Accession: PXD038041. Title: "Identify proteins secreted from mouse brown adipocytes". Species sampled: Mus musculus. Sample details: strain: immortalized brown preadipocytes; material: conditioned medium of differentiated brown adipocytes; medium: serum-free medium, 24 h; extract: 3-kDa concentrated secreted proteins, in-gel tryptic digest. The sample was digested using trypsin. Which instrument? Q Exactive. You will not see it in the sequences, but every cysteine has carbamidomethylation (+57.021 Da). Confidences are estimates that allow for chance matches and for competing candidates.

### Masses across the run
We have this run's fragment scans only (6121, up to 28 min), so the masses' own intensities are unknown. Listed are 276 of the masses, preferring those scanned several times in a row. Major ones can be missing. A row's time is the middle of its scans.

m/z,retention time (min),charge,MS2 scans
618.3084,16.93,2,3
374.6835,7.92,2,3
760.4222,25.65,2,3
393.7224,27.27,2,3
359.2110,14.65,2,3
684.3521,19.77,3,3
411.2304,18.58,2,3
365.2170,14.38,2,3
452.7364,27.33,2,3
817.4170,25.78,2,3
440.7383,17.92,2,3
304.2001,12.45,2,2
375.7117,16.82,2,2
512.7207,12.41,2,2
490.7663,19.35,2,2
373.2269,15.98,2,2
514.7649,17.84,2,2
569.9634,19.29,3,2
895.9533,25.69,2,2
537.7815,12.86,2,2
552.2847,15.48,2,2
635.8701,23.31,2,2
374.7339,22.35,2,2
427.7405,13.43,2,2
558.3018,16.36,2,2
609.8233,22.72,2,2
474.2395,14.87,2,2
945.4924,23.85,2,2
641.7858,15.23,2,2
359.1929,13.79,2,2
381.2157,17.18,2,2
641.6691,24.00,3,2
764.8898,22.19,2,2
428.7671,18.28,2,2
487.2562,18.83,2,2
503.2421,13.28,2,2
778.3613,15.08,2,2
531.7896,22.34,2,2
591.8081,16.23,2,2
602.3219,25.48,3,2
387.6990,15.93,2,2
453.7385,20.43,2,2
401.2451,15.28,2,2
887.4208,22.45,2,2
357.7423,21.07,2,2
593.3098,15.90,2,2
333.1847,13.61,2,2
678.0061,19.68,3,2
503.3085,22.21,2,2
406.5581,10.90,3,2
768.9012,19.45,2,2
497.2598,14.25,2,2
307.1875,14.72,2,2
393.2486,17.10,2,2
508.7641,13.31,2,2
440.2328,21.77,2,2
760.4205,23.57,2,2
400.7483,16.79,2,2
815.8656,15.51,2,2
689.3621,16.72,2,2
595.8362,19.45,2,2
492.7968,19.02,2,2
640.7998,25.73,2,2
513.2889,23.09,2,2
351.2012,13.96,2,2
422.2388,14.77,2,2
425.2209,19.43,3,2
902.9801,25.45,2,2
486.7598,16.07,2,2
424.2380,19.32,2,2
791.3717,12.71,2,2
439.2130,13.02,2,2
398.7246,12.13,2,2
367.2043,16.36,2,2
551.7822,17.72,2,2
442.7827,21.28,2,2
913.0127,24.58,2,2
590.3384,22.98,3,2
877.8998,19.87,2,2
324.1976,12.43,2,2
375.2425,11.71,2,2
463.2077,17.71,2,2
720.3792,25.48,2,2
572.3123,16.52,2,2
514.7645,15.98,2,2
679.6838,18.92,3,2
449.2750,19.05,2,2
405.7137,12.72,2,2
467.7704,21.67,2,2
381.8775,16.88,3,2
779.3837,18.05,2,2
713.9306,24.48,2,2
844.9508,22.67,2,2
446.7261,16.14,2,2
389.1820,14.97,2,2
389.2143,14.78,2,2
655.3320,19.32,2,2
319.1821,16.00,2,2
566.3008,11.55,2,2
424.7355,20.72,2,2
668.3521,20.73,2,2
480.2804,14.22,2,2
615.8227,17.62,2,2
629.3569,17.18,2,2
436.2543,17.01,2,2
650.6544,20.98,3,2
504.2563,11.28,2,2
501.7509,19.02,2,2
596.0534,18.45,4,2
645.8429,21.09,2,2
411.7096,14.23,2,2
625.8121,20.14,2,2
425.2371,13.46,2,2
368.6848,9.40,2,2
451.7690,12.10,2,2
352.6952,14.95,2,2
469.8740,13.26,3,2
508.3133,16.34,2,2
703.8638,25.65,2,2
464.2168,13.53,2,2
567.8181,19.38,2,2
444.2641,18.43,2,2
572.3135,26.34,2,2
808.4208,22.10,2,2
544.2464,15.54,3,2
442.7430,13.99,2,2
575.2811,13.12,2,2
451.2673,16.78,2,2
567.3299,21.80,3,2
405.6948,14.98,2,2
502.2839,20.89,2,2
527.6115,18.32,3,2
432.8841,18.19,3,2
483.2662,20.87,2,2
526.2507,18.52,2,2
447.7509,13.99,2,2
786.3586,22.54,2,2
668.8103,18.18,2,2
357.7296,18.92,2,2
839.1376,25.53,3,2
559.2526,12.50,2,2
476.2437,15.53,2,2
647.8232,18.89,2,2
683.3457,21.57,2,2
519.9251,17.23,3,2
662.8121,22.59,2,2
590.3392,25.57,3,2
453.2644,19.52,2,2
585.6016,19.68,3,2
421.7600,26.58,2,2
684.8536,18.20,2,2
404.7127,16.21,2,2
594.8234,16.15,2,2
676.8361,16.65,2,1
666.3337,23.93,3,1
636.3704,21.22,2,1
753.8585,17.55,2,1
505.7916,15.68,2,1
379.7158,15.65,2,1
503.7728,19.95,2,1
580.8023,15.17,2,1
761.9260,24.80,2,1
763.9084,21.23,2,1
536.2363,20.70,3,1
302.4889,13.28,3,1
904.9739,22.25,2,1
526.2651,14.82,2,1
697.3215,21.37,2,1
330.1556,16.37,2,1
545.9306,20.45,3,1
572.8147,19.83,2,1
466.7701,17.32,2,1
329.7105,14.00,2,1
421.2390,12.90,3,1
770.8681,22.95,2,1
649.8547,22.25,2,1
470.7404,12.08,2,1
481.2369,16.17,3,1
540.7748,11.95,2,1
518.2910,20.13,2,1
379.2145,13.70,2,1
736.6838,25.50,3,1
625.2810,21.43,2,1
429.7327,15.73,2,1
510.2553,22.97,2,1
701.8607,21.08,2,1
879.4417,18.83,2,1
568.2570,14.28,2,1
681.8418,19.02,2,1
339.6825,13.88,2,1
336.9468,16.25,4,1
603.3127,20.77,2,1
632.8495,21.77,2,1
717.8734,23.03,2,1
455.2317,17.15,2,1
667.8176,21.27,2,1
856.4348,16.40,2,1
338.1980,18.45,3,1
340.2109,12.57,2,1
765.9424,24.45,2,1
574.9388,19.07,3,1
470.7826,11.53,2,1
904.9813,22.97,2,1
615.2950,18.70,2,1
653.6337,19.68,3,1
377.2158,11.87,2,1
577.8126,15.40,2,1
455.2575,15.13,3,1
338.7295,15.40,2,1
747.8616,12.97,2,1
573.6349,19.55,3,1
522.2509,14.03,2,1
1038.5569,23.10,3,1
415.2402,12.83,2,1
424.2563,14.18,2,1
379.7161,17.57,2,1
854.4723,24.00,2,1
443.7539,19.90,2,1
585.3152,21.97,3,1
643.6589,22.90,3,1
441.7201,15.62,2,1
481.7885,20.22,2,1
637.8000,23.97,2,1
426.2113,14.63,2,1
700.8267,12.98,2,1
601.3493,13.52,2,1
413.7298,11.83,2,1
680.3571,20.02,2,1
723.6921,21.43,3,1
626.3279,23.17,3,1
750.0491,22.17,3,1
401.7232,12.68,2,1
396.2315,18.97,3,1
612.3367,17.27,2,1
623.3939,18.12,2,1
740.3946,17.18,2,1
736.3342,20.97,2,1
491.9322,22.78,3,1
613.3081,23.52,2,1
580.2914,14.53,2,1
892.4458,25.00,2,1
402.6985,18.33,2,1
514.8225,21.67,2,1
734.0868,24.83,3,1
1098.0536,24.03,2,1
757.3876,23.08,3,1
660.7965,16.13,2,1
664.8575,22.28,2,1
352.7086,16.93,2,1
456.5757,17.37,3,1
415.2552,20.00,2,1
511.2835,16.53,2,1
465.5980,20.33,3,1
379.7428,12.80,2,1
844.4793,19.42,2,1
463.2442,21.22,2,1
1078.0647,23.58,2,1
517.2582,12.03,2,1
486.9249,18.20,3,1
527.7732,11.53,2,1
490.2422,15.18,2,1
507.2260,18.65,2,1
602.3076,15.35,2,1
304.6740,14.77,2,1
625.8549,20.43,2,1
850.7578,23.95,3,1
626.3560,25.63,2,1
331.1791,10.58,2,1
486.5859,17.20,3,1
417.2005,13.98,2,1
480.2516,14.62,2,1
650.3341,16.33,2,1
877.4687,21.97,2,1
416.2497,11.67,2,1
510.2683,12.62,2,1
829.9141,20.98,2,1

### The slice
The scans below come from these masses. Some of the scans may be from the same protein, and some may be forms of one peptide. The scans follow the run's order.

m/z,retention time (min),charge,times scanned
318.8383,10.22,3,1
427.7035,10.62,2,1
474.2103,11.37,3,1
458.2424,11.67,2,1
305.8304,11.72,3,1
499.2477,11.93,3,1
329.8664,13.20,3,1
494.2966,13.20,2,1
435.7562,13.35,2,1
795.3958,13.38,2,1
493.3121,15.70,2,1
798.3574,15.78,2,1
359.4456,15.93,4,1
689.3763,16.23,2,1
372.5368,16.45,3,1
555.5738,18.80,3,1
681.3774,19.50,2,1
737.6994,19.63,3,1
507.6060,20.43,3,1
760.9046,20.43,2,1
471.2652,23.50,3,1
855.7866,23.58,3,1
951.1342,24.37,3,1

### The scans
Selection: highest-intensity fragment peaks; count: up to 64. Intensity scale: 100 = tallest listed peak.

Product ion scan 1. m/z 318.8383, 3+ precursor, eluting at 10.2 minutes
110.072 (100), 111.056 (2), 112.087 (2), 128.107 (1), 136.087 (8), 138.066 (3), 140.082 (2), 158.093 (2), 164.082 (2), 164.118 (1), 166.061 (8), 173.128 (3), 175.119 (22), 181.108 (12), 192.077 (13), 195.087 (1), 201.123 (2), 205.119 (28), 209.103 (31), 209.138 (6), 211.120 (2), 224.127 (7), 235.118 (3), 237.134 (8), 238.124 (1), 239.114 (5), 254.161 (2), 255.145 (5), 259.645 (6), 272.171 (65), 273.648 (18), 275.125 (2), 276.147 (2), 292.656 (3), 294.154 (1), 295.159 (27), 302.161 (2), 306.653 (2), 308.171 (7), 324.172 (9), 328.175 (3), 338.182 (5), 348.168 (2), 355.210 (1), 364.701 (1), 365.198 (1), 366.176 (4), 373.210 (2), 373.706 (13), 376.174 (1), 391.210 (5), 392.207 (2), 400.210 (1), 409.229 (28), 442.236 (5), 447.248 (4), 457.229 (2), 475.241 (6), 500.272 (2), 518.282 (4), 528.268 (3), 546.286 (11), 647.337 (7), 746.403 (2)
Best hit: AHVTHHPR
ID confidence: 99%
Protein: H-2 class I histocompatibility antigen, D-B alpha chain (H2-D1, P01899) (or a close relative)
Fragment assignments: 110.07 = Imm-H | 112.09 = Imm-R-NH3 | 158.09 = y1-NH3 | 173.13 = int. VT-CO | 175.12 = y1 | 181.11 = a2 | 201.12 = int. VT | 205.12 = y3 2+ | 209.10 = b2 | 209.14 = int. HV-CO | 211.12 = int. TH-CO | 235.12 = int. HP | 237.13 = int. HV | 239.11 = int. TH | 254.16 = y2-H2O | 255.15 = y2-NH3 | 272.17 = y2 | 275.13 = int. HH | 295.16 = y7 3+ | 308.17 = b3 | 324.17 = y5 2+ | 338.18 = int. HVT | 364.70 = y6-H2O 2+ | 373.71 = y6 2+ | 376.17 = int. THH | 391.21 = b4-H2O | 392.21 = y3-NH3 | 409.23 = y3 | 442.24 = y7 2+ | 475.24 = int. HVTH | 528.27 = b5-H2O | 647.34 = y5 | 746.40 = y6

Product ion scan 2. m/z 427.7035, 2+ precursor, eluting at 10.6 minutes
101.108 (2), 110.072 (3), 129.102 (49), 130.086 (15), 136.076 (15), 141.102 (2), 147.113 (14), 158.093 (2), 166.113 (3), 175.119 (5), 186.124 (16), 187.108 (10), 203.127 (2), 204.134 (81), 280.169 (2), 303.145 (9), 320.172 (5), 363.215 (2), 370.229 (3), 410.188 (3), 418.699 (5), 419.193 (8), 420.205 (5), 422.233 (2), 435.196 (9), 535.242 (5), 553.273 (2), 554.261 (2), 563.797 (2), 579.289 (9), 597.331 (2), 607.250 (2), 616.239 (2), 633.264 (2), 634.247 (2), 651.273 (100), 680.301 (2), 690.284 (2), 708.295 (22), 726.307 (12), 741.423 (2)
Best hit: YRDTDGK
ID confidence: 98%
Protein: 6-phosphogluconate dehydrogenase, decarboxylating (Pgd, Q9DCD0)
Fragment assignments: 101.11 = Imm-K | 129.10 = y1-H2O | 130.09 = y1-NH3 | 136.08 = Imm-Y | 147.11 = y1 | 186.12 = y2-H2O | 187.11 = y2-NH3 | 204.13 = y2 | 303.15 = b2-NH3 | 320.17 = b2 | 418.70 = precursor-H2O 2+ | 419.19 = precursor-NH3 2+ | 420.21 = y4 | 435.20 = b3 | 633.26 = b5-H2O | 634.25 = b5-NH3 | 651.27 = b5 | 680.30 = a6 | 690.28 = b6-H2O | 708.30 = b6

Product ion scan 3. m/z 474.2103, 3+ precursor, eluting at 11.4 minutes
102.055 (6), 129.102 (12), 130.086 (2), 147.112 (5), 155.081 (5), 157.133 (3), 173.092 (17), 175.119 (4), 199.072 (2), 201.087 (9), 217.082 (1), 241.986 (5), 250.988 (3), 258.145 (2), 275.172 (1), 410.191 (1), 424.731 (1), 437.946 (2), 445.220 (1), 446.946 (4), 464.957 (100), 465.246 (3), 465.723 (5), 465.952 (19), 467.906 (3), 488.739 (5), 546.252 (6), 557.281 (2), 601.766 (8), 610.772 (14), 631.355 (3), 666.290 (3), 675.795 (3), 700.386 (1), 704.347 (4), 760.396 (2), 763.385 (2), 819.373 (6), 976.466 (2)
Best hit: AEEDSEEAREQK
ID confidence: 99%
Protein: Hsp90 co-chaperone Cdc37 (Cdc37, Q61081)
Fragment assignments: 102.06 = Imm-E | 129.10 = y1-H2O | 130.09 = y1-NH3 | 147.11 = y1 | 173.09 = a2 | 201.09 = b2 | 258.15 = y2-NH3 | 275.17 = y2 | 445.22 = y7 2+ | 488.74 = y8 2+ | 546.25 = y9 2+ | 601.77 = y10-H2O 2+ | 610.77 = y10 2+ | 631.36 = y5 | 666.29 = y11-H2O 2+ | 760.40 = y6 | 976.47 = y8

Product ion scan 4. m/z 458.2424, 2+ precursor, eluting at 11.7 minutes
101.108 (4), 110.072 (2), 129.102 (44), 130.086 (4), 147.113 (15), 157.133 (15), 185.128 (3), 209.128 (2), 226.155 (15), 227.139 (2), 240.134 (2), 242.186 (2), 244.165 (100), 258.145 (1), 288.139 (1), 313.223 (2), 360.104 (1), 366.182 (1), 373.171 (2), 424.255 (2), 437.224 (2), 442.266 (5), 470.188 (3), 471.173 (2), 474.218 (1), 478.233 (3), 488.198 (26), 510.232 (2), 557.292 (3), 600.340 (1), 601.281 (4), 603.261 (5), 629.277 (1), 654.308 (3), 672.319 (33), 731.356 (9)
Best hit: ALKEDDPK
ID confidence: 99%
Protein: COP9 signalosome complex subunit 2 (Cops2, P61202)
Fragment assignments: 101.11 = Imm-K | 129.10 = y1-H2O | 130.09 = y1-NH3 | 147.11 = y1 | 157.13 = a2 | 185.13 = b2 | 226.16 = y2-H2O | 227.14 = y2-NH3 | 240.13 = int. KE-H2O | 242.19 = int. LK | 244.17 = y2 | 258.15 = int. KE | 313.22 = b3 | 360.10 = int. EDD | 366.18 = y6 2+ | 373.17 = int. KED | 424.26 = b4-H2O | 442.27 = b4 | 474.22 = y4 | 488.20 = int. KEDD | 557.29 = b5 | 603.26 = y5 | 654.31 = b6-H2O | 672.32 = b6 | 731.36 = y6

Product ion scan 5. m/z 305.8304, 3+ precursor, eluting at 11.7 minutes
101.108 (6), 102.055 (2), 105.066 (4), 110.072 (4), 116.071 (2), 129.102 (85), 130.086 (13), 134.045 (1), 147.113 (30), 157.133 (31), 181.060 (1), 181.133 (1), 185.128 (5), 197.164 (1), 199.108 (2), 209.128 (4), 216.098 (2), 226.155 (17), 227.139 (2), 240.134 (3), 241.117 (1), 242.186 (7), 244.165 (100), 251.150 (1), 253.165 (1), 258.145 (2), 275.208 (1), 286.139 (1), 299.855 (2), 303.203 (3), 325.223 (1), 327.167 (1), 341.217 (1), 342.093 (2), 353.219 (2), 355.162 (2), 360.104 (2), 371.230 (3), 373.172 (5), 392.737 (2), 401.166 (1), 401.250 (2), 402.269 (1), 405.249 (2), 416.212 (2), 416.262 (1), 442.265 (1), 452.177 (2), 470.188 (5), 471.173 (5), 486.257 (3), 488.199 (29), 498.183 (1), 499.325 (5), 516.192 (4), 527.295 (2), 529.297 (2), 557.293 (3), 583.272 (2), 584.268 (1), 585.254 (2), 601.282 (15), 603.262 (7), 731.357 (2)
The same neutral mass as scan 4, in a different charge state and at about the same time. The peaks in common include that scan's b2, b4, b5, y1, y2, y5 and y6.
Best hit: ALKEDDPK
ID confidence: 99%
Protein: COP9 signalosome complex subunit 2 (Cops2, P61202)
Fragment assignments: 101.11 = Imm-K | 102.06 = Imm-E | 129.10 = y1-H2O | 130.09 = y1-NH3 | 147.11 = y1 | 157.13 = a2 | 185.13 = b2 | 226.16 = y2-H2O | 227.14 = y2-NH3 | 240.13 = int. KE-H2O | 242.19 = int. LK | 244.17 = y2 | 258.15 = int. KE | 342.09 = int. EDD-H2O | 353.22 = int. LKE-H2O | 355.16 = int. KED-H2O | 360.10 = int. EDD | 371.23 = int. LKE | 373.17 = int. KED | 442.27 = b4 | 486.26 = int. LKED | 488.20 = int. KEDD | 529.30 = a5 | 557.29 = b5 | 585.25 = y5-H2O | 603.26 = y5 | 731.36 = y6

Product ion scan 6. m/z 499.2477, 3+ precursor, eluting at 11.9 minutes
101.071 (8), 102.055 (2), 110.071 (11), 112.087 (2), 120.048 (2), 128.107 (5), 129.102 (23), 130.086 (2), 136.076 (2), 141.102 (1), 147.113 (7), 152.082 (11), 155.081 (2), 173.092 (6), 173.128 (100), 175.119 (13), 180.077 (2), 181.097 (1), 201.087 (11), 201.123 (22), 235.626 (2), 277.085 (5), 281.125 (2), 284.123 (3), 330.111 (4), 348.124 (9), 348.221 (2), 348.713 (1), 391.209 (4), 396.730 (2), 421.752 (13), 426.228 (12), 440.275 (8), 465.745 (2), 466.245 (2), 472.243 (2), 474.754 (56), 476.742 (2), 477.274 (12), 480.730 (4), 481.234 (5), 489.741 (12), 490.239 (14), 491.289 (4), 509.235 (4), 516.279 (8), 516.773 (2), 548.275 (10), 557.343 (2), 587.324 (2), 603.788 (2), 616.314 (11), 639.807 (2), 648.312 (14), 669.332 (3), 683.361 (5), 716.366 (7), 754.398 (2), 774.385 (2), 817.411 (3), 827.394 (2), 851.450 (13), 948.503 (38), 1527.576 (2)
Best hit: TVAEM(ox)PPAQDHKR
ID confidence: 99%
Protein: Trifunctional purine biosynthetic protein adenosine-3 (Gart, Q64737)
Fragment assignments: 101.07 = Imm-Q | 102.06 = Imm-E | 110.07 = Imm-H | 112.09 = Imm-R-NH3 | 173.09 = int. AE-CO | 173.13 = a2 | 175.12 = y1 | 201.09 = int. AE | 201.12 = b2 | 277.09 = int. EM(ox) | 330.11 = int. AEM(ox)-H2O | 348.12 = int. AEM(ox) | 426.23 = y7 2+ | 440.28 = y3 | 465.75 = y8-H2O 2+ | 466.25 = y8-NH3 2+ | 474.75 = y8 2+ | 509.24 = int. PPAQD | 548.28 = y9 2+ | 603.79 = y10-H2O 2+ | 616.31 = y11-CH4SO 2+ | 639.81 = y11-NH3 2+ | 648.31 = y11 2+ | 683.36 = y5 | 754.40 = y6 | 851.45 = y7 | 948.50 = y8

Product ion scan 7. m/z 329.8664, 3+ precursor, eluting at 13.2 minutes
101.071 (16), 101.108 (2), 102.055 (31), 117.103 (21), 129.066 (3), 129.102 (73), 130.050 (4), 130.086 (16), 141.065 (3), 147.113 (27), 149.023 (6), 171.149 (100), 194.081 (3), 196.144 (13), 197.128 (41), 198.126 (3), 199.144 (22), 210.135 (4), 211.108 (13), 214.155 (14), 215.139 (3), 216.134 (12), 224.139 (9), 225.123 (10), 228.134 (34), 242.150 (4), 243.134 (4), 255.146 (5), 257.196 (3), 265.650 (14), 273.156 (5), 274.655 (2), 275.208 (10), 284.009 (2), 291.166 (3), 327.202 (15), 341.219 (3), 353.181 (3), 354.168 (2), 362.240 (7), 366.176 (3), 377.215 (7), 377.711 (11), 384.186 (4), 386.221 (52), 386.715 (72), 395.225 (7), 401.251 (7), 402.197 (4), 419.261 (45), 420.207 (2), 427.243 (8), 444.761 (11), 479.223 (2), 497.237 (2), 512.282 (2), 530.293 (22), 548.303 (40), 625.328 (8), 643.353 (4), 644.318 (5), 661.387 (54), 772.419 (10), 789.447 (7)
Best hit: VVQLEGSKK
ID confidence: 99%
Protein: 6-phosphogluconate dehydrogenase, decarboxylating (Pgd, Q9DCD0)
Fragment assignments: 101.07 = Imm-Q | 101.11 = Imm-K | 102.06 = Imm-E | 129.10 = y1-H2O | 130.09 = y1-NH3 | 147.11 = y1 | 171.15 = a2 | 199.14 = b2 | 210.14 = y4 2+ | 214.16 = int. QL-CO | 215.14 = int. LE-CO | 216.13 = int. SK | 225.12 = int. LE-H2O | 228.13 = int. VQ | 242.15 = int. QL | 243.13 = int. LE | 255.15 = int. GSK-H2O | 257.20 = y2-H2O | 265.65 = y5-H2O 2+ | 273.16 = int. GSK | 274.66 = y5 2+ | 275.21 = y2 | 327.20 = b3 | 341.22 = int. VQL | 362.24 = y3 | 386.22 = y7-H2O 2+ | 386.72 = y7-NH3 2+ | 395.23 = y7 2+ | 401.25 = y4-H2O | 402.20 = int. EGSK | 419.26 = y4 | 444.76 = y8 2+ | 530.29 = y5-H2O | 548.30 = y5 | 661.39 = y6 | 772.42 = y7-NH3 | 789.45 = y7

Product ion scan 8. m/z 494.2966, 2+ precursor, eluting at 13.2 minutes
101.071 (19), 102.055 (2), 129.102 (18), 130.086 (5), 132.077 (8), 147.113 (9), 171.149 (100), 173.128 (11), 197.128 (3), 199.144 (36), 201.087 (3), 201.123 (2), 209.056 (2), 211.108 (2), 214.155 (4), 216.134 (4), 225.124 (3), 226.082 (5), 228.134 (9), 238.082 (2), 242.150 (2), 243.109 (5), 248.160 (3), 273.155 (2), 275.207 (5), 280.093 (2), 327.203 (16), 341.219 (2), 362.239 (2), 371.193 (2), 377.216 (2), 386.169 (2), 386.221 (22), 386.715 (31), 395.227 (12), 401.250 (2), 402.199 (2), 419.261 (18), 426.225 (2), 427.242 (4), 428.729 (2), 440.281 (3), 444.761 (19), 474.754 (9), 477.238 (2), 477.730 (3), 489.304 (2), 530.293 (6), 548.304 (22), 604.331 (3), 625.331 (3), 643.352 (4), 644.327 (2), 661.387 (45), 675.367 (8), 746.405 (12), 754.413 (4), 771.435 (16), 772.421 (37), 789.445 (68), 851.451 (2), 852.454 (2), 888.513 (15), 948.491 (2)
The same neutral mass as scan 7, at another charge and at about the same time. The peaks in common include scan 7's y2, y3, y4, y5, y6, y7, y7 2+ and y8 2+.
Best hit: VVQLEGSKK
ID confidence: 99%
Protein: 6-phosphogluconate dehydrogenase, decarboxylating (Pgd, Q9DCD0)
Fragment assignments: 101.07 = Imm-Q | 102.06 = Imm-E | 129.10 = y1-H2O | 130.09 = y1-NH3 | 147.11 = y1 | 171.15 = a2 | 199.14 = b2 | 214.16 = int. QL-CO | 216.13 = int. SK | 228.13 = int. VQ | 242.15 = int. QL | 273.16 = int. GSK | 275.21 = y2 | 327.20 = b3 | 341.22 = int. VQL | 362.24 = y3 | 371.19 = int. QLE | 386.22 = y7-H2O 2+ | 386.72 = y7-NH3 2+ | 395.23 = y7 2+ | 401.25 = y4-H2O | 402.20 = int. EGSK | 419.26 = y4 | 444.76 = y8 2+ | 530.29 = y5-H2O | 548.30 = y5 | 661.39 = y6 | 771.44 = y7-H2O | 772.42 = y7-NH3 | 789.45 = y7 | 888.51 = y8
Another precursor seems to contribute: NQAADQITK [z=2] - 243.11 = b2 | 248.16 = y2 | 489.30 = y4 | 604.33 = y5 | 675.37 = y6 | 746.41 = y7

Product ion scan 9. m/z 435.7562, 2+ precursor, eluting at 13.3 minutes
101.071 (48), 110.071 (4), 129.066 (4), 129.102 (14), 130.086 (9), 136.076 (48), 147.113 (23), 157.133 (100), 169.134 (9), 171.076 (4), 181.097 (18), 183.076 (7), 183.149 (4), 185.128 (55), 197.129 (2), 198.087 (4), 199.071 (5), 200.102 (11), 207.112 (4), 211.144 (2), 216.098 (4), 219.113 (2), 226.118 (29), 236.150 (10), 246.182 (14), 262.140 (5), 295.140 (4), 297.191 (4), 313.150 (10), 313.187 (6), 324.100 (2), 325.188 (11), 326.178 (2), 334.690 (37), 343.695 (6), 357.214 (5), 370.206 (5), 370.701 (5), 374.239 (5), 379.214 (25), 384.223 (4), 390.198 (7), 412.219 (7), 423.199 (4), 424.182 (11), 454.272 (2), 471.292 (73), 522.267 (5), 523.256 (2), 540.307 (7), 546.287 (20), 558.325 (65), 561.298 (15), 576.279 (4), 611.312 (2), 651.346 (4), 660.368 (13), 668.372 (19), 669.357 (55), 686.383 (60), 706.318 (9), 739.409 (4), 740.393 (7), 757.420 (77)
Best hit: LAQSPQVK
ID confidence: 99%
Protein: Trifunctional purine biosynthetic protein adenosine-3 (Gart, Q64737)
Fragment assignments: 101.07 = Imm-Q | 129.10 = y1-H2O | 130.09 = y1-NH3 | 147.11 = y1 | 157.13 = a2 | 185.13 = b2 | 198.09 = int. QS-H2O | 200.10 = int. AQ | 216.10 = int. QS | 226.12 = int. PQ | 236.15 = y4 2+ | 246.18 = y2 | 295.14 = int. QSP-H2O | 313.15 = int. QSP | 313.19 = b3 | 325.19 = int. PQV | 334.69 = y6-H2O 2+ | 343.70 = y6 2+ | 357.21 = y3-NH3 | 370.21 = y7-H2O 2+ | 370.70 = y7-NH3 2+ | 374.24 = y3 | 379.21 = y7 2+ | 412.22 = int. SPQV | 471.29 = y4 | 558.33 = y5 | 668.37 = y6-H2O | 669.36 = y6-NH3 | 686.38 = y6 | 739.41 = y7-H2O | 740.39 = y7-NH3 | 757.42 = y7

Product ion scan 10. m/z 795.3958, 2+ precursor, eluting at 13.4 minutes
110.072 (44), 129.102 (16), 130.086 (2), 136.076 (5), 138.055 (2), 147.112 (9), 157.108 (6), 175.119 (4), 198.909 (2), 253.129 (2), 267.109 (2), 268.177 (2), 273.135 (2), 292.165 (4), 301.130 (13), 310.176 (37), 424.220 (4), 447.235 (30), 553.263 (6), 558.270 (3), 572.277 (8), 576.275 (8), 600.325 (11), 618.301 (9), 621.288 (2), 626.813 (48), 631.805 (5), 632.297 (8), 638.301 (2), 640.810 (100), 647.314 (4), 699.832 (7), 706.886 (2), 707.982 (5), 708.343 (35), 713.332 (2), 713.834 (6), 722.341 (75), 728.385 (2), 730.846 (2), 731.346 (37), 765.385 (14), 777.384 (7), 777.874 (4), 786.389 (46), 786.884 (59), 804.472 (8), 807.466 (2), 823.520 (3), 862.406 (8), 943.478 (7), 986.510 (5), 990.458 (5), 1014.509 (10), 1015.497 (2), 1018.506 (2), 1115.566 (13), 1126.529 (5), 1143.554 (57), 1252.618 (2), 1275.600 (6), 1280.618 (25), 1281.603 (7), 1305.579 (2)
Best hit: RKWEQSGAAEHYK
ID confidence: 99%
Protein: H-2 class I histocompatibility antigen, D-B alpha chain (H2-D1, P01899)
Fragment assignments: 110.07 = Imm-H | 129.10 = y1-H2O | 130.09 = y1-NH3 | 136.08 = Imm-Y | 147.11 = y1 | 267.11 = int. EH | 268.18 = b2-NH3 | 273.14 = int. HY-CO | 292.17 = y2-H2O | 301.13 = int. HY | 310.18 = y2 | 447.24 = y3 | 558.27 = y4-H2O | 572.28 = b10 2+ | 576.28 = y4 | 600.33 = b4 | 631.81 = b11-H2O 2+ | 632.30 = b11-NH3 2+ | 640.81 = b11 2+ | 647.31 = y5 | 708.34 = y12-H2O 2+ | 713.33 = b12-H2O 2+ | 713.83 = b12-NH3 2+ | 722.34 = b12 2+ | 728.39 = b5 | 786.39 = precursor-H2O 2+ | 786.88 = precursor-NH3 2+ | 862.41 = y8 | 943.48 = b8 | 986.51 = a9 | 990.46 = y9 | 1014.51 = b9 | 1126.53 = b10-NH3 | 1143.55 = b10 | 1252.62 = a11 | 1280.62 = b11 | 1305.58 = y11

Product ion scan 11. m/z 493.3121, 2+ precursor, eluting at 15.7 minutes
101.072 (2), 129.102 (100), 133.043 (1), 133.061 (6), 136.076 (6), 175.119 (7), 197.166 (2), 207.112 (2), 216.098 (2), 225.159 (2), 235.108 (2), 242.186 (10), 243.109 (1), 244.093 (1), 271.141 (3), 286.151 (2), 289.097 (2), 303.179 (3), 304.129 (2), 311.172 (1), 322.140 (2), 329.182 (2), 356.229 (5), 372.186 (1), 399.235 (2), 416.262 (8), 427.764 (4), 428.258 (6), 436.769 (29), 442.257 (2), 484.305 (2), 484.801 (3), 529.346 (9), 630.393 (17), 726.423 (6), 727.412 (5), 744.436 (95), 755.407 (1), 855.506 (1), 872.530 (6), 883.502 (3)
Best hit: IKNTILQR
ID confidence: 99%
Protein: Trifunctional purine biosynthetic protein adenosine-3 (Gart, Q64737)
Fragment assignments: 101.07 = Imm-Q | 175.12 = y1 | 216.10 = int. NT | 225.16 = b2-NH3 | 242.19 = b2 | 286.15 = y2-NH3 | 303.18 = y2 | 311.17 = int. NTI-H2O | 329.18 = int. NTI | 356.23 = b3 | 399.24 = y3-NH3 | 416.26 = y3 | 427.76 = y7-H2O 2+ | 428.26 = y7-NH3 2+ | 436.77 = y7 2+ | 484.31 = precursor-H2O 2+ | 484.80 = precursor-NH3 2+ | 529.35 = y4 | 630.39 = y5 | 726.42 = y6-H2O | 727.41 = y6-NH3 | 744.44 = y6 | 855.51 = y7-NH3 | 872.53 = y7

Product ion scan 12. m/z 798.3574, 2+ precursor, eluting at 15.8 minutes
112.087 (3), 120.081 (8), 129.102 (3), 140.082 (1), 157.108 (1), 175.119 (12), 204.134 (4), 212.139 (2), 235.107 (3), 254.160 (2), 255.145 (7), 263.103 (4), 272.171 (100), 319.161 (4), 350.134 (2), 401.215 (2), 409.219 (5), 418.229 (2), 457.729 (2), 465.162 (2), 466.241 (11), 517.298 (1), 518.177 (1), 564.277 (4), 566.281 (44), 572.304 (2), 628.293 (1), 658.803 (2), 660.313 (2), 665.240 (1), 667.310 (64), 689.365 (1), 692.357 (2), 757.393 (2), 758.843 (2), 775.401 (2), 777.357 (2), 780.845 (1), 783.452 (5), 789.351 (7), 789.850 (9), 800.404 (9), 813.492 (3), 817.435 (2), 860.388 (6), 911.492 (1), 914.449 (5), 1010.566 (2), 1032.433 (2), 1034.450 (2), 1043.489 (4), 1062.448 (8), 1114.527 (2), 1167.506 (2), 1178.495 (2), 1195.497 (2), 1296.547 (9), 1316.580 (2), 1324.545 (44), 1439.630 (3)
Best hit: FDSDAENPRYEPR
ID confidence: 99%
Protein: H-2 class I histocompatibility antigen, D-B alpha chain (H2-D1, P01899) (or a close relative)
Fragment assignments: 112.09 = Imm-R-NH3 | 120.08 = Imm-F | 157.11 = y1-H2O | 175.12 = y1 | 235.11 = a2 | 254.16 = y2-H2O | 255.15 = y2-NH3 | 263.10 = b2 | 272.17 = y2 | 350.13 = b3 | 401.22 = y3 | 409.22 = y6 2+ | 457.73 = y7-NH3 2+ | 465.16 = b4 | 466.24 = y7 2+ | 564.28 = y4 | 566.28 = y9 2+ | 658.80 = y11-NH3 2+ | 665.24 = b6 | 667.31 = y11 2+ | 789.35 = precursor-H2O 2+ | 789.85 = precursor-NH3 2+ | 800.40 = y6-NH3 | 817.44 = y6 | 914.45 = y7-NH3 | 1032.43 = b9 | 1043.49 = y8-NH3 | 1114.53 = y9-NH3 | 1167.51 = a10 | 1195.50 = b10 | 1296.55 = a11 | 1316.58 = y11-NH3 | 1324.55 = b11

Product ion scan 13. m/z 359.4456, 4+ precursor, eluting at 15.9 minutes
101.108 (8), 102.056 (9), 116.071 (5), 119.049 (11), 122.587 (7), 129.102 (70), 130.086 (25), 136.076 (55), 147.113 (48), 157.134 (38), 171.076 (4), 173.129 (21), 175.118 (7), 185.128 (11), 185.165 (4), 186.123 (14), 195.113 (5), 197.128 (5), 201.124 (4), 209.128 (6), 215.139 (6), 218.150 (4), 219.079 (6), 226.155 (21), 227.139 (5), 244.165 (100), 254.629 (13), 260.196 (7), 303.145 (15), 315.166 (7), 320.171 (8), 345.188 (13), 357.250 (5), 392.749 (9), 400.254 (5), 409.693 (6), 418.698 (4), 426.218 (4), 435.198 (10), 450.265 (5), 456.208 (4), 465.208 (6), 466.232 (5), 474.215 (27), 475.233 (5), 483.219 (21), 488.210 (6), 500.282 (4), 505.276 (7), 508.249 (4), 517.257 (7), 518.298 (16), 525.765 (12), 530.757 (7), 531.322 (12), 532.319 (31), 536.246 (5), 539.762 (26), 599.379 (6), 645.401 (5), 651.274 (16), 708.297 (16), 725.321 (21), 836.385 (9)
Compared with scan 2, the neutral mass is about 580.36 Da heavier. The peaks in common include that scan's b2, b3, b5, b6 and y1.
Best hit: YRDTDGKELLPK
ID confidence: 99%
Protein: 6-phosphogluconate dehydrogenase, decarboxylating (Pgd, Q9DCD0)
Fragment assignments: 101.11 = Imm-K | 102.06 = Imm-E | 122.59 = y2 2+ | 129.10 = y1-H2O | 130.09 = y1-NH3 | 136.08 = Imm-Y | 147.11 = y1 | 186.12 = int. GK | 226.16 = y2-H2O | 227.14 = y2-NH3 | 244.17 = y2 | 303.15 = b2-NH3 | 315.17 = int. GKE | 320.17 = b2 | 357.25 = y3 | 392.75 = y7 2+ | 409.69 = b7-H2O 2+ | 418.70 = b7 2+ | 435.20 = b3 | 450.27 = y8 2+ | 474.22 = b8-H2O 2+ | 483.22 = b8 2+ | 488.21 = int. RDTD | 508.25 = a4 | 530.76 = b9-H2O 2+ | 536.25 = b4 | 539.76 = b9 2+ | 599.38 = y5 | 651.27 = b5 | 708.30 = b6 | 836.39 = b7

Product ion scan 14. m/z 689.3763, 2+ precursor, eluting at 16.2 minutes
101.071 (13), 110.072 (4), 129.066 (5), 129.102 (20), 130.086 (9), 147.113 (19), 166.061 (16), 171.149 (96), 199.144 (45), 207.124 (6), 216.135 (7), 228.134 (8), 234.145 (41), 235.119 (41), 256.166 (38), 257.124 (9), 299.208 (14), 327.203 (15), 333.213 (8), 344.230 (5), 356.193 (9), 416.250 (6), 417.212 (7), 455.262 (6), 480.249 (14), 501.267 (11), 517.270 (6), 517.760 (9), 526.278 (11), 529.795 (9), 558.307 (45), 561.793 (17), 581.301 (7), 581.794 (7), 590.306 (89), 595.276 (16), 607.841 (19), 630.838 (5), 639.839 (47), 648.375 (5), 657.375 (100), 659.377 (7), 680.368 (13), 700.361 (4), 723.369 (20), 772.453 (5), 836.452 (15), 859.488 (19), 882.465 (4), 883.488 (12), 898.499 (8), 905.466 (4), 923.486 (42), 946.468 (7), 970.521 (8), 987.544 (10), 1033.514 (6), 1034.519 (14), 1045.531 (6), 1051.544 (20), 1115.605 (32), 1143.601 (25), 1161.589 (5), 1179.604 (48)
Best hit: VVGAQSLKDM(ox)VSK
ID confidence: 99%
Protein: 6-phosphogluconate dehydrogenase, decarboxylating (Pgd, Q9DCD0)
Fragment assignments: 101.07 = Imm-Q | 129.07 = int. GA | 129.10 = y1-H2O | 130.09 = y1-NH3 | 147.11 = y1 | 171.15 = a2 | 199.14 = b2 | 216.14 = y2-H2O | 228.13 = int. VGA | 234.15 = y2 | 256.17 = b3 | 257.12 = int. GAQ | 299.21 = a4 | 327.20 = b4 | 333.21 = y3 | 356.19 = int. VGAQ | 416.25 = y4-CH4SO | 455.26 = b5 | 480.25 = y4 | 517.27 = y9-H2O 2+ | 517.76 = y9-NH3 2+ | 526.28 = y9 2+ | 529.80 = y10-CH4SO 2+ | 558.31 = y11-CH4SO 2+ | 561.79 = y10 2+ | 581.30 = y11-H2O 2+ | 581.79 = y11-NH3 2+ | 590.31 = y11 2+ | 595.28 = y5 | 607.84 = y12-CH4SO 2+ | 630.84 = y12-H2O 2+ | 639.84 = y12 2+ | 657.38 = precursor-CH4SO 2+ | 659.38 = y6-CH4SO | 680.37 = precursor-H2O 2+ | 723.37 = y6 | 772.45 = y7-CH4SO | 836.45 = y7 | 859.49 = y8-CH4SO | 898.50 = b9 | 923.49 = y8 | 987.54 = y9-CH4SO | 1034.52 = y9-NH3 | 1045.53 = b10 | 1051.54 = y9 | 1115.61 = y11-CH4SO | 1161.59 = y11-H2O | 1179.60 = y11

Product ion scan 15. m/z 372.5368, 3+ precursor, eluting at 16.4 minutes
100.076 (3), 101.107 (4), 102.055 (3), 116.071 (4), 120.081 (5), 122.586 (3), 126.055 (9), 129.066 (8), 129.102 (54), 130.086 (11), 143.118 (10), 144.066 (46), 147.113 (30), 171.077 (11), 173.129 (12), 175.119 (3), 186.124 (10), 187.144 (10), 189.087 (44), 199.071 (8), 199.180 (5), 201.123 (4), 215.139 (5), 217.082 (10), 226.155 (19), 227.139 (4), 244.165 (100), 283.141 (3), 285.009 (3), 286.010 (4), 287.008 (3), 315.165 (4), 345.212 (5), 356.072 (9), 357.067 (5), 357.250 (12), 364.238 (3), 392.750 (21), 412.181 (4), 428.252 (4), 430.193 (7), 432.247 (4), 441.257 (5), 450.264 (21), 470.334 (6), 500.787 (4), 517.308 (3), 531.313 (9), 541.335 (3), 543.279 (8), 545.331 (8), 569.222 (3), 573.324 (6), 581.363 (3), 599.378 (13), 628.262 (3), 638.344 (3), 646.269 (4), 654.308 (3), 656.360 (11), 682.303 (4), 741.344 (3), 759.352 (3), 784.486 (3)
Against scan 13, the neutral mass is about 319.16 Da lighter. The peaks in common include scan 13's y1, y2, y2 2+, y3, y5, y7 2+ and y8 2+. Moved by the same mass: that scan's b4 to 217.08 (b2 here).
Best hit: DTDGKELLPK
ID confidence: 99%
Protein: 6-phosphogluconate dehydrogenase, decarboxylating (Pgd, Q9DCD0)
Fragment assignments: 101.11 = Imm-K | 102.06 = Imm-E | 122.59 = y2 2+ | 129.10 = y1-H2O | 130.09 = y1-NH3 | 147.11 = y1 | 186.12 = int. GK | 189.09 = a2 | 199.07 = b2-H2O | 217.08 = b2 | 226.16 = y2-H2O | 227.14 = y2-NH3 | 244.17 = y2 | 315.17 = int. GKE | 357.25 = y3 | 364.24 = y6 2+ | 392.75 = y7 2+ | 428.25 = int. GKEL | 430.19 = int. DGKE | 441.26 = y8-H2O 2+ | 450.26 = y8 2+ | 470.33 = y4 | 500.79 = y9 2+ | 581.36 = y5-H2O | 599.38 = y5 | 628.26 = b6-H2O | 646.27 = b6 | 741.34 = b7-H2O | 759.35 = b7 | 784.49 = y7

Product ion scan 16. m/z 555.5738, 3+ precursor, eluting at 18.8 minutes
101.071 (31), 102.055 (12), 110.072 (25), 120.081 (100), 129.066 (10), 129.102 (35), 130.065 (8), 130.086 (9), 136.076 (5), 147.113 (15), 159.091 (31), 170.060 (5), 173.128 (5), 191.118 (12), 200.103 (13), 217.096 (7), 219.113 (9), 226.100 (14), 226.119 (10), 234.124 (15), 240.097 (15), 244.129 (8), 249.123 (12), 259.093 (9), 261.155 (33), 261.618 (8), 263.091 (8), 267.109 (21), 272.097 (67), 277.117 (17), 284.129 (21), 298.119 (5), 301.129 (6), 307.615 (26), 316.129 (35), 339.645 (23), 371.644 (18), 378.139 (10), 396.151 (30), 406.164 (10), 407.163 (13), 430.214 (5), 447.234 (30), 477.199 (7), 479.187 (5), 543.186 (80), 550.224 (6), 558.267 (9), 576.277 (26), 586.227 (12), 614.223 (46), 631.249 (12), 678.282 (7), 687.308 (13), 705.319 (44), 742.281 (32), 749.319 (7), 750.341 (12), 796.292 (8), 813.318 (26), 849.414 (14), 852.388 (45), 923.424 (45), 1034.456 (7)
Best hit: HEEM(ox)AQAFEEWNK
ID confidence: 99%
Protein: 6-phosphogluconate dehydrogenase, decarboxylating (Pgd, Q9DCD0)
Fragment assignments: 101.07 = Imm-Q | 102.06 = Imm-E | 110.07 = Imm-H | 120.08 = Imm-F | 129.10 = y1-H2O | 130.09 = y1-NH3 | 147.11 = y1 | 159.09 = Imm-W | 191.12 = int. AF-CO | 200.10 = int. AQ | 219.11 = int. AF | 244.13 = y2-NH3 | 249.12 = int. FE-CO | 259.09 = int. EE | 261.16 = y2 | 263.09 = b4-H2O 2+ | 267.11 = b2 | 272.10 = b4 2+ | 277.12 = int. FE | 298.12 = int. EW-H2O | 301.13 = int. WN | 307.62 = b5 2+ | 316.13 = int. EW | 371.64 = b6 2+ | 378.14 = b3-H2O | 396.15 = b3 | 407.16 = b7 2+ | 447.23 = y3 | 477.20 = int. AFEE | 479.19 = b4-CH4SO | 543.19 = b4 | 550.22 = b5-CH4SO | 558.27 = y4-H2O | 576.28 = y4 | 586.23 = a5 | 614.22 = b5 | 678.28 = b6-CH4SO | 687.31 = y5-H2O | 705.32 = y5 | 742.28 = b6 | 749.32 = b7-CH4SO | 796.29 = b7-NH3 | 813.32 = b7 | 852.39 = y6 | 923.42 = y7 | 1034.46 = y8-NH3

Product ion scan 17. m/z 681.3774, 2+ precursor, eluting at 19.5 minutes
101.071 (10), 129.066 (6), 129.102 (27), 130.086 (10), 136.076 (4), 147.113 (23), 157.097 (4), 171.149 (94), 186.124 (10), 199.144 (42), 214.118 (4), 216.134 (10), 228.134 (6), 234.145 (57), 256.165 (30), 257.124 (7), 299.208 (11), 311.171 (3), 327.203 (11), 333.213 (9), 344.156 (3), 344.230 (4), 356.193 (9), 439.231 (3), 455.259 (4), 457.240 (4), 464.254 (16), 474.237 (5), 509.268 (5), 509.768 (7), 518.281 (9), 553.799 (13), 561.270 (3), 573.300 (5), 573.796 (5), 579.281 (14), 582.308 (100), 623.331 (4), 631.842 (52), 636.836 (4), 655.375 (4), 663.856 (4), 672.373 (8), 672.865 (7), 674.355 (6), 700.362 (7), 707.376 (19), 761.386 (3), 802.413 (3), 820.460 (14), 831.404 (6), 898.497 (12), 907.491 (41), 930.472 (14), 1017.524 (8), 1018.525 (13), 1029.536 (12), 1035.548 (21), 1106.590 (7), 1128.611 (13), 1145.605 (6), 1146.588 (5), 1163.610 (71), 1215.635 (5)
Relative to scan 14, this peptide measures about 16.00 Da lighter. Shared peaks include scan 14's b2, b3, b4, b5, b9, y1, y2 and y3. Moved by the same mass: scan 14's b10 to 1029.54, y4 to 464.25, y5 to 579.28, y6 to 707.38, y7 to 820.46.
Best hit: VVGAQSLKDMVSK
ID confidence: 99%
Protein: 6-phosphogluconate dehydrogenase, decarboxylating (Pgd, Q9DCD0)
Fragment assignments: 101.07 = Imm-Q | 129.07 = int. GA | 129.10 = y1-H2O | 130.09 = y1-NH3 | 147.11 = y1 | 157.10 = int. VG | 171.15 = a2 | 199.14 = b2 | 216.13 = y2-H2O | 228.13 = int. VGA | 234.15 = y2 | 256.17 = b3 | 257.12 = int. GAQ | 299.21 = a4 | 327.20 = b4 | 333.21 = y3 | 344.16 = int. GAQS | 356.19 = int. VGAQ | 455.26 = b5 | 464.25 = y4 | 474.24 = int. KDMV | 509.27 = y9-H2O 2+ | 509.77 = y9-NH3 2+ | 518.28 = y9 2+ | 553.80 = y10 2+ | 561.27 = y5-H2O | 573.30 = y11-H2O 2+ | 573.80 = y11-NH3 2+ | 579.28 = y5 | 582.31 = y11 2+ | 623.33 = y12-NH3 2+ | 631.84 = y12 2+ | 655.38 = b7 | 672.37 = precursor-H2O 2+ | 672.87 = precursor-NH3 2+ | 707.38 = y6 | 820.46 = y7 | 898.50 = b9 | 907.49 = y8 | 1018.53 = y9-NH3 | 1029.54 = b10 | 1035.55 = y9 | 1106.59 = y10 | 1128.61 = b11 | 1145.61 = y11-H2O | 1146.59 = y11-NH3 | 1163.61 = y11 | 1215.64 = b12

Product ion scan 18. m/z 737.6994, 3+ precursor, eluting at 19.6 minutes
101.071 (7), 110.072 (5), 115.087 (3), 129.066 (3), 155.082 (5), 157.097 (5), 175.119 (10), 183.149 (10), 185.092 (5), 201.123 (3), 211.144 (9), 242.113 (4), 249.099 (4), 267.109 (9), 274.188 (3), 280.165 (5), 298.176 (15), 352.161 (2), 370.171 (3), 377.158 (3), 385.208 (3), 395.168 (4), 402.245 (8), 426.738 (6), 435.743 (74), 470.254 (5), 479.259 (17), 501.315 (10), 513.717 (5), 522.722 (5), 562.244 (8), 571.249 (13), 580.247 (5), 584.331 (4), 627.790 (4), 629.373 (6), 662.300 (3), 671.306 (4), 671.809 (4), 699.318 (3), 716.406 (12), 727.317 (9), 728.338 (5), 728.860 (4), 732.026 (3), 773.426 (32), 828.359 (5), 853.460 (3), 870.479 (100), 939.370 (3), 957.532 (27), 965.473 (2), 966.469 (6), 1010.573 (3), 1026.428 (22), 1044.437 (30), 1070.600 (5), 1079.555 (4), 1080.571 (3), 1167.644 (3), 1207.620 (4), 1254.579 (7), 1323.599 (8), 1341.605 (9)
Best hit: GAQADHFTESPLSPGSQVQVR
ID confidence: 99%
Protein: Alanyl-tRNA editing protein Aarsd1 (Aarsd1, Q3THG9)
Fragment assignments: 101.07 = a2 | 110.07 = Imm-H | 129.07 = b2 | 155.08 = int. PG | 157.10 = int. SP-CO | 175.12 = y1 | 183.15 = int. PL-CO | 185.09 = int. SP | 201.12 = int. LS | 211.14 = int. PL | 242.11 = int. SPG | 274.19 = y2 | 280.17 = int. SPL-H2O | 298.18 = int. SPL | 370.17 = int. PGSQ | 385.21 = int. SPLS | 402.25 = y3 | 426.74 = y8-H2O 2+ | 435.74 = y8 2+ | 470.25 = y9-H2O 2+ | 479.26 = y9 2+ | 501.32 = y4 | 513.72 = b10-H2O 2+ | 522.72 = b10 2+ | 571.25 = b11 2+ | 580.25 = b6 | 584.33 = y11 2+ | 627.79 = b12 2+ | 629.37 = y5 | 662.30 = b13-H2O 2+ | 671.31 = b13 2+ | 671.81 = b13 2+ M+1 | 699.32 = a7 | 716.41 = y6 | 727.32 = b7 | 732.03 = precursor-NH3 3+ | 773.43 = y7 | 828.36 = b8 | 853.46 = y8-NH3 | 870.48 = y8 | 1026.43 = b10-H2O | 1044.44 = b10 | 1070.60 = y10 | 1167.64 = y11 | 1254.58 = b12 | 1323.60 = b13-H2O | 1341.61 = b13

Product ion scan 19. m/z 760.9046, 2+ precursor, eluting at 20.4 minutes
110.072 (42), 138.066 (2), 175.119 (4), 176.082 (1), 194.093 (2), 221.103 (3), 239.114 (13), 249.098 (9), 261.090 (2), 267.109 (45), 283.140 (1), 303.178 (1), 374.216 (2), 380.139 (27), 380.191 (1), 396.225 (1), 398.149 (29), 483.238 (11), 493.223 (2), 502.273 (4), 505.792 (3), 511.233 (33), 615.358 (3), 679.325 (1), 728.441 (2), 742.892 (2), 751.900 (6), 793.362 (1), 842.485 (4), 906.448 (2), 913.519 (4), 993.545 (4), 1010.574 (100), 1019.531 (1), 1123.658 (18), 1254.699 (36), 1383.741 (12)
Best hit: HEMLPANLIQAQR
ID confidence: 99%
Protein: 6-phosphogluconate dehydrogenase, decarboxylating (Pgd, Q9DCD0)
Fragment assignments: 110.07 = Imm-H | 175.12 = y1 | 239.11 = a2 | 249.10 = b2-H2O | 261.09 = int. EM | 267.11 = b2 | 283.14 = int. PAN | 303.18 = y2 | 374.22 = y3 | 380.14 = b3-H2O | 396.23 = int. LPAN | 398.15 = b3 | 483.24 = a4 | 493.22 = b4-H2O | 502.27 = y4 | 505.79 = y9 2+ | 511.23 = b4 | 615.36 = y5 | 679.33 = b6 | 728.44 = y6 | 751.90 = precursor-H2O 2+ | 793.36 = b7 | 842.49 = y7 | 906.45 = b8 | 913.52 = y8 | 993.55 = y9-NH3 | 1010.57 = y9 | 1019.53 = b9 | 1123.66 = y10 | 1254.70 = y11 | 1383.74 = y12

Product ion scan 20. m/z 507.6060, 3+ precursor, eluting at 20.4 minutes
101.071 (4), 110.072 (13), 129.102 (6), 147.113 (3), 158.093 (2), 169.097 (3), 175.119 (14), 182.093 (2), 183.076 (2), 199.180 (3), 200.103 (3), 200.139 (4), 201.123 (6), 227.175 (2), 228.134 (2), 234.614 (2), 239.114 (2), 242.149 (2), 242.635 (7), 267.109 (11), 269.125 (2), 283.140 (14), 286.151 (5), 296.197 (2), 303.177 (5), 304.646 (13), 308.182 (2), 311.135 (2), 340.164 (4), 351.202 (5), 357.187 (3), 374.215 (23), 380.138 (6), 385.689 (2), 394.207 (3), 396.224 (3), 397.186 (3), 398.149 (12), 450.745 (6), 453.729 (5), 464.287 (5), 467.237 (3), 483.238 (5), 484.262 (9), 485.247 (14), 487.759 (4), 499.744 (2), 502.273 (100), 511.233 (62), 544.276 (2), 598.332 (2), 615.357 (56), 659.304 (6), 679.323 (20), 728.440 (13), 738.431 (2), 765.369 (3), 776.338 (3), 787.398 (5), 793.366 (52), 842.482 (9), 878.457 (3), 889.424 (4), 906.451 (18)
Same neutral mass as scan 19, in a different charge state and at about the same time. Recurring here: that scan's b8, y1, y2, y3, y4, y5, y6 and y7.
Best hit: HEMLPANLIQAQR
ID confidence: 99%
Protein: 6-phosphogluconate dehydrogenase, decarboxylating (Pgd, Q9DCD0)
Fragment assignments: 101.07 = Imm-Q | 110.07 = Imm-H | 158.09 = y1-NH3 | 169.10 = int. PA | 175.12 = y1 | 199.18 = int. LI-CO | 200.10 = int. QA | 200.14 = int. NL-CO | 227.18 = int. LI | 228.13 = int. NL | 239.11 = a2 | 242.15 = int. IQ | 267.11 = b2 | 283.14 = int. PAN | 286.15 = y2-NH3 | 303.18 = y2 | 304.65 = b5 2+ | 308.18 = y5 2+ | 340.16 = b6 2+ | 357.19 = y3-NH3 | 374.22 = y3 | 380.14 = b3-H2O | 396.22 = int. LPAN | 397.19 = b7 2+ | 398.15 = b3 | 453.73 = b8 2+ | 483.24 = a4 | 484.26 = y4-H2O | 485.25 = y4-NH3 | 502.27 = y4 | 511.23 = b4 | 598.33 = y5-NH3 | 615.36 = y5 | 679.32 = b6 | 728.44 = y6 | 765.37 = a7 | 776.34 = b7-NH3 | 793.37 = b7 | 842.48 = y7 | 878.46 = a8 | 889.42 = b8-NH3 | 906.45 = b8

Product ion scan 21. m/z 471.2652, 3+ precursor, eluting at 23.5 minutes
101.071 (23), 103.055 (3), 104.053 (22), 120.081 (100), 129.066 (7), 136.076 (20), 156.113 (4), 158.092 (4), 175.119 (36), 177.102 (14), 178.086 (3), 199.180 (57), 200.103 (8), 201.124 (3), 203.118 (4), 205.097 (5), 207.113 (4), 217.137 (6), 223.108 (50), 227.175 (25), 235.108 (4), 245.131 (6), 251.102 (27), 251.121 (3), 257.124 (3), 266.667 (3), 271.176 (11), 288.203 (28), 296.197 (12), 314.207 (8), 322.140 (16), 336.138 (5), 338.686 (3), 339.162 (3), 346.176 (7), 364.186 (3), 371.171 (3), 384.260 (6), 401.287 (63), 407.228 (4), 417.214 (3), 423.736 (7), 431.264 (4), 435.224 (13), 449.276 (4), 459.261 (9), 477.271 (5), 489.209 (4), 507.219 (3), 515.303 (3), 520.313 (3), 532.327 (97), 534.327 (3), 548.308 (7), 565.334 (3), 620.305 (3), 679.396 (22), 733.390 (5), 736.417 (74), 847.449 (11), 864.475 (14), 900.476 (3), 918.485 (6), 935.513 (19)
Best hit: IISYAQGFMLLR
ID confidence: 99%
Protein: 6-phosphogluconate dehydrogenase, decarboxylating (Pgd, Q9DCD0)
Fragment assignments: 101.07 = Imm-Q | 104.05 = Imm-M | 120.08 = Imm-F | 136.08 = Imm-Y | 158.09 = y1-NH3 | 175.12 = y1 | 177.10 = int. GF-CO | 199.18 = a2 | 200.10 = int. AQ | 201.12 = int. IS | 205.10 = int. GF | 207.11 = int. YA-CO | 217.14 = int. ML-CO | 223.11 = int. SY-CO | 227.18 = b2 | 235.11 = int. YA | 245.13 = int. ML | 251.10 = int. SY | 257.12 = int. AQG | 266.67 = y4 2+ | 271.18 = y2-NH3 | 288.20 = y2 | 296.20 = b3-H2O | 314.21 = b3 | 322.14 = int. SYA | 336.14 = int. GFM | 346.18 = int. ISY-H2O | 364.19 = int. ISY | 384.26 = y3-NH3 | 401.29 = y3 | 435.22 = int. ISYA | 449.28 = a4 | 459.26 = b4-H2O | 477.27 = b4 | 515.30 = y4-NH3 | 520.31 = a5 | 532.33 = y4 | 548.31 = b5 | 679.40 = y5 | 733.39 = b7 | 736.42 = y6 | 847.45 = y7-NH3 | 864.48 = y7 | 918.49 = y8-NH3 | 935.51 = y8

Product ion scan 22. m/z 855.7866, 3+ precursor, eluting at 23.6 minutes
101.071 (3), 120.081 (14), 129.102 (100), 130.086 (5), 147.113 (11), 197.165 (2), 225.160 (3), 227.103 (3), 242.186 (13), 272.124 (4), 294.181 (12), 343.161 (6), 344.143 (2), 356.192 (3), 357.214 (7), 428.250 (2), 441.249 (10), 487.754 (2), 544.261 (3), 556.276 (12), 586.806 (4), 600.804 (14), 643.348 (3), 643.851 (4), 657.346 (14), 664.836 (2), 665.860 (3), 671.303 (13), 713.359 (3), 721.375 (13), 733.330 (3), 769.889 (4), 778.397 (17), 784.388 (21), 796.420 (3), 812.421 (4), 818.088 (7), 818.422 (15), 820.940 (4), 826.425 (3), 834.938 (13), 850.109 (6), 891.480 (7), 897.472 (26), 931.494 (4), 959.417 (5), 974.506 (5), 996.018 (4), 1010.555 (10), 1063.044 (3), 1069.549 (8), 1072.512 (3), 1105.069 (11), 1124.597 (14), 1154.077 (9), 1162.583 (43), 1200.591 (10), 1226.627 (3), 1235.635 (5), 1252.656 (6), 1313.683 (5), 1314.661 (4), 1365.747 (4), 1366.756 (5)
Best hit: IKDAFERNPELQNLLLDDFFK
ID confidence: 99%
Protein: 6-phosphogluconate dehydrogenase, decarboxylating (Pgd, Q9DCD0)
Fragment assignments: 101.07 = Imm-Q | 120.08 = Imm-F | 129.10 = y1-H2O | 130.09 = y1-NH3 | 147.11 = y1 | 225.16 = b2-NH3 | 227.10 = int. PE | 242.19 = b2 | 294.18 = y2 | 344.14 = int. LDD | 356.19 = int. LQN | 357.21 = b3 | 428.25 = b4 | 441.25 = y3 | 487.75 = b8 2+ | 556.28 = y4 | 600.80 = b10 2+ | 657.35 = b11 2+ | 671.30 = y5 | 721.38 = b12 2+ | 769.89 = b13-NH3 2+ | 778.40 = b13 2+ | 784.39 = y6 | 796.42 = y13 2+ | 818.09 = y20 3+ | 818.42 = y20 3+ M+1 | 826.43 = b14-NH3 2+ | 834.94 = b14 2+ | 850.11 = precursor-NH3 3+ | 891.48 = b15 2+ | 897.47 = y7 | 931.49 = y15 2+ | 974.51 = b8 | 996.02 = y16 2+ | 1010.56 = y8 | 1063.04 = b18 2+ | 1069.55 = y17 2+ | 1105.07 = y18 2+ | 1124.60 = y9 | 1154.08 = y19-NH3 2+ | 1162.58 = y19 2+ | 1200.59 = b10 | 1226.63 = y20 2+ | 1235.64 = y10-NH3 | 1252.66 = y10 | 1313.68 = b11 | 1365.75 = y11 | 1366.76 = y11 M+1

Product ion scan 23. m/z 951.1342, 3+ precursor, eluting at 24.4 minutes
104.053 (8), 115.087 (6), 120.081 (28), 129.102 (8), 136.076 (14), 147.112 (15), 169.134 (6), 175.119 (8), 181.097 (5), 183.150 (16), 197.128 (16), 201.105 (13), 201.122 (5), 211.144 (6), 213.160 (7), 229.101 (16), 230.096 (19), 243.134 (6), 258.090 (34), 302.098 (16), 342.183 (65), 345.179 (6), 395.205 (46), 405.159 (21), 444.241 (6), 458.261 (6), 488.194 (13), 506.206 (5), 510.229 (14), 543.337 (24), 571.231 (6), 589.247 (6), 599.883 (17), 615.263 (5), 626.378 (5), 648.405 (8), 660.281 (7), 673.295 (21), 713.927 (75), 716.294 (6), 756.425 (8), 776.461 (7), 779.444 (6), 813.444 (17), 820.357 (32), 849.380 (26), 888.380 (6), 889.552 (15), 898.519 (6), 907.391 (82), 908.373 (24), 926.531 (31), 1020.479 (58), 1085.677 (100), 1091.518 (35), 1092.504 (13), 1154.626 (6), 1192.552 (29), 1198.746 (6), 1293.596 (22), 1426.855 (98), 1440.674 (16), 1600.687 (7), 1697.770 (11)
Best hit: VISTGVQAGIPMPCFTTALSFYDGYR
ID confidence: 99%
Protein: 6-phosphogluconate dehydrogenase, decarboxylating (Pgd, Q9DCD0)
Fragment assignments: 104.05 = Imm-M | 120.08 = Imm-F | 136.08 = Imm-Y | 175.12 = y1 | 183.15 = int. IP-CO | 201.11 = int. PM-CO | 201.12 = int. IS | 211.14 = int. IP | 213.16 = b2 | 229.10 = int. PM | 230.10 = int. PC-CO | 258.09 = int. PC | 342.18 = int. IPM | 345.18 = int. STGV | 395.21 = y3 | 405.16 = int. PCF | 458.26 = b5 | 506.21 = int. PCFT | 510.23 = y4 | 673.30 = y5 | 756.43 = b8 | 813.44 = b9 | 820.36 = y6 | 849.38 = y14 2+ | 907.39 = y7 | 926.53 = b10 | 1020.48 = y8 | 1091.52 = y9 | 1154.63 = b12 | 1192.55 = y10 | 1293.60 = y11 | 1440.67 = y12 | 1600.69 = y13 | 1697.77 = y14

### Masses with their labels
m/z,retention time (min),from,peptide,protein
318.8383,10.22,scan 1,AHVTHHPR,H2-D1 (or a close relative)
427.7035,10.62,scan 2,YRDTDGK,Pgd
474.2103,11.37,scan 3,AEEDSEEAREQK,Cdc37
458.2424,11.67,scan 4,ALKEDDPK,Cops2
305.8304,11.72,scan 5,ALKEDDPK,Cops2
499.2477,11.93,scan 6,TVAEM(ox)PPAQDHKR,Gart
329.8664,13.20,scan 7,VVQLEGSKK,Pgd
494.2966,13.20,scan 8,VVQLEGSKK,Pgd
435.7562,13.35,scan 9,LAQSPQVK,Gart
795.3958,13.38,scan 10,RKWEQSGAAEHYK,H2-D1
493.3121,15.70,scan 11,IKNTILQR,Gart
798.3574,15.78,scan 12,FDSDAENPRYEPR,H2-D1 (or a close relative)
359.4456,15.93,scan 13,YRDTDGKELLPK,Pgd
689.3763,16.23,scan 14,VVGAQSLKDM(ox)VSK,Pgd
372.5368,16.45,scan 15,DTDGKELLPK,Pgd
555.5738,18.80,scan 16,HEEM(ox)AQAFEEWNK,Pgd
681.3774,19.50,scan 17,VVGAQSLKDMVSK,Pgd
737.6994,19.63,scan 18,GAQADHFTESPLSPGSQVQVR,Aarsd1
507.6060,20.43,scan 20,HEMLPANLIQAQR,Pgd
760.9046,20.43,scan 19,HEMLPANLIQAQR,Pgd
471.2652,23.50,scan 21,IISYAQGFMLLR,Pgd
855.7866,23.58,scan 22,IKDAFERNPELQNLLLDDFFK,Pgd
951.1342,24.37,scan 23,VISTGVQAGIPMPCFTTALSFYDGYR,Pgd

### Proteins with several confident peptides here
- Scans 1, 10 and 12: 3 peptides of H-2 class I histocompatibility antigen, D-B alpha chain (H2-D1, P01899). These scans cover residues 60-72, 169-181 and 211-218 of its 362 residues. 2 of the peptides could also come from a close relative.
- Scans 2, 7, 8, 13, 14, 15, 16, 17, 19, 20, 21, 22 and 23: 10 peptides of 6-phosphogluconate dehydrogenase, decarboxylating (Pgd, Q9DCD0). These scans cover residues 52-64, 213-225, 242-253, 309-317, 332-343, 376-396 and 409-447 of its 483 residues.
- Scans 6, 9 and 11: 3 peptides of Trifunctional purine biosynthetic protein adenosine-3 (Gart, Q64737). These scans cover residues 21-28, 208-220 and 250-257 of its 1010 residues.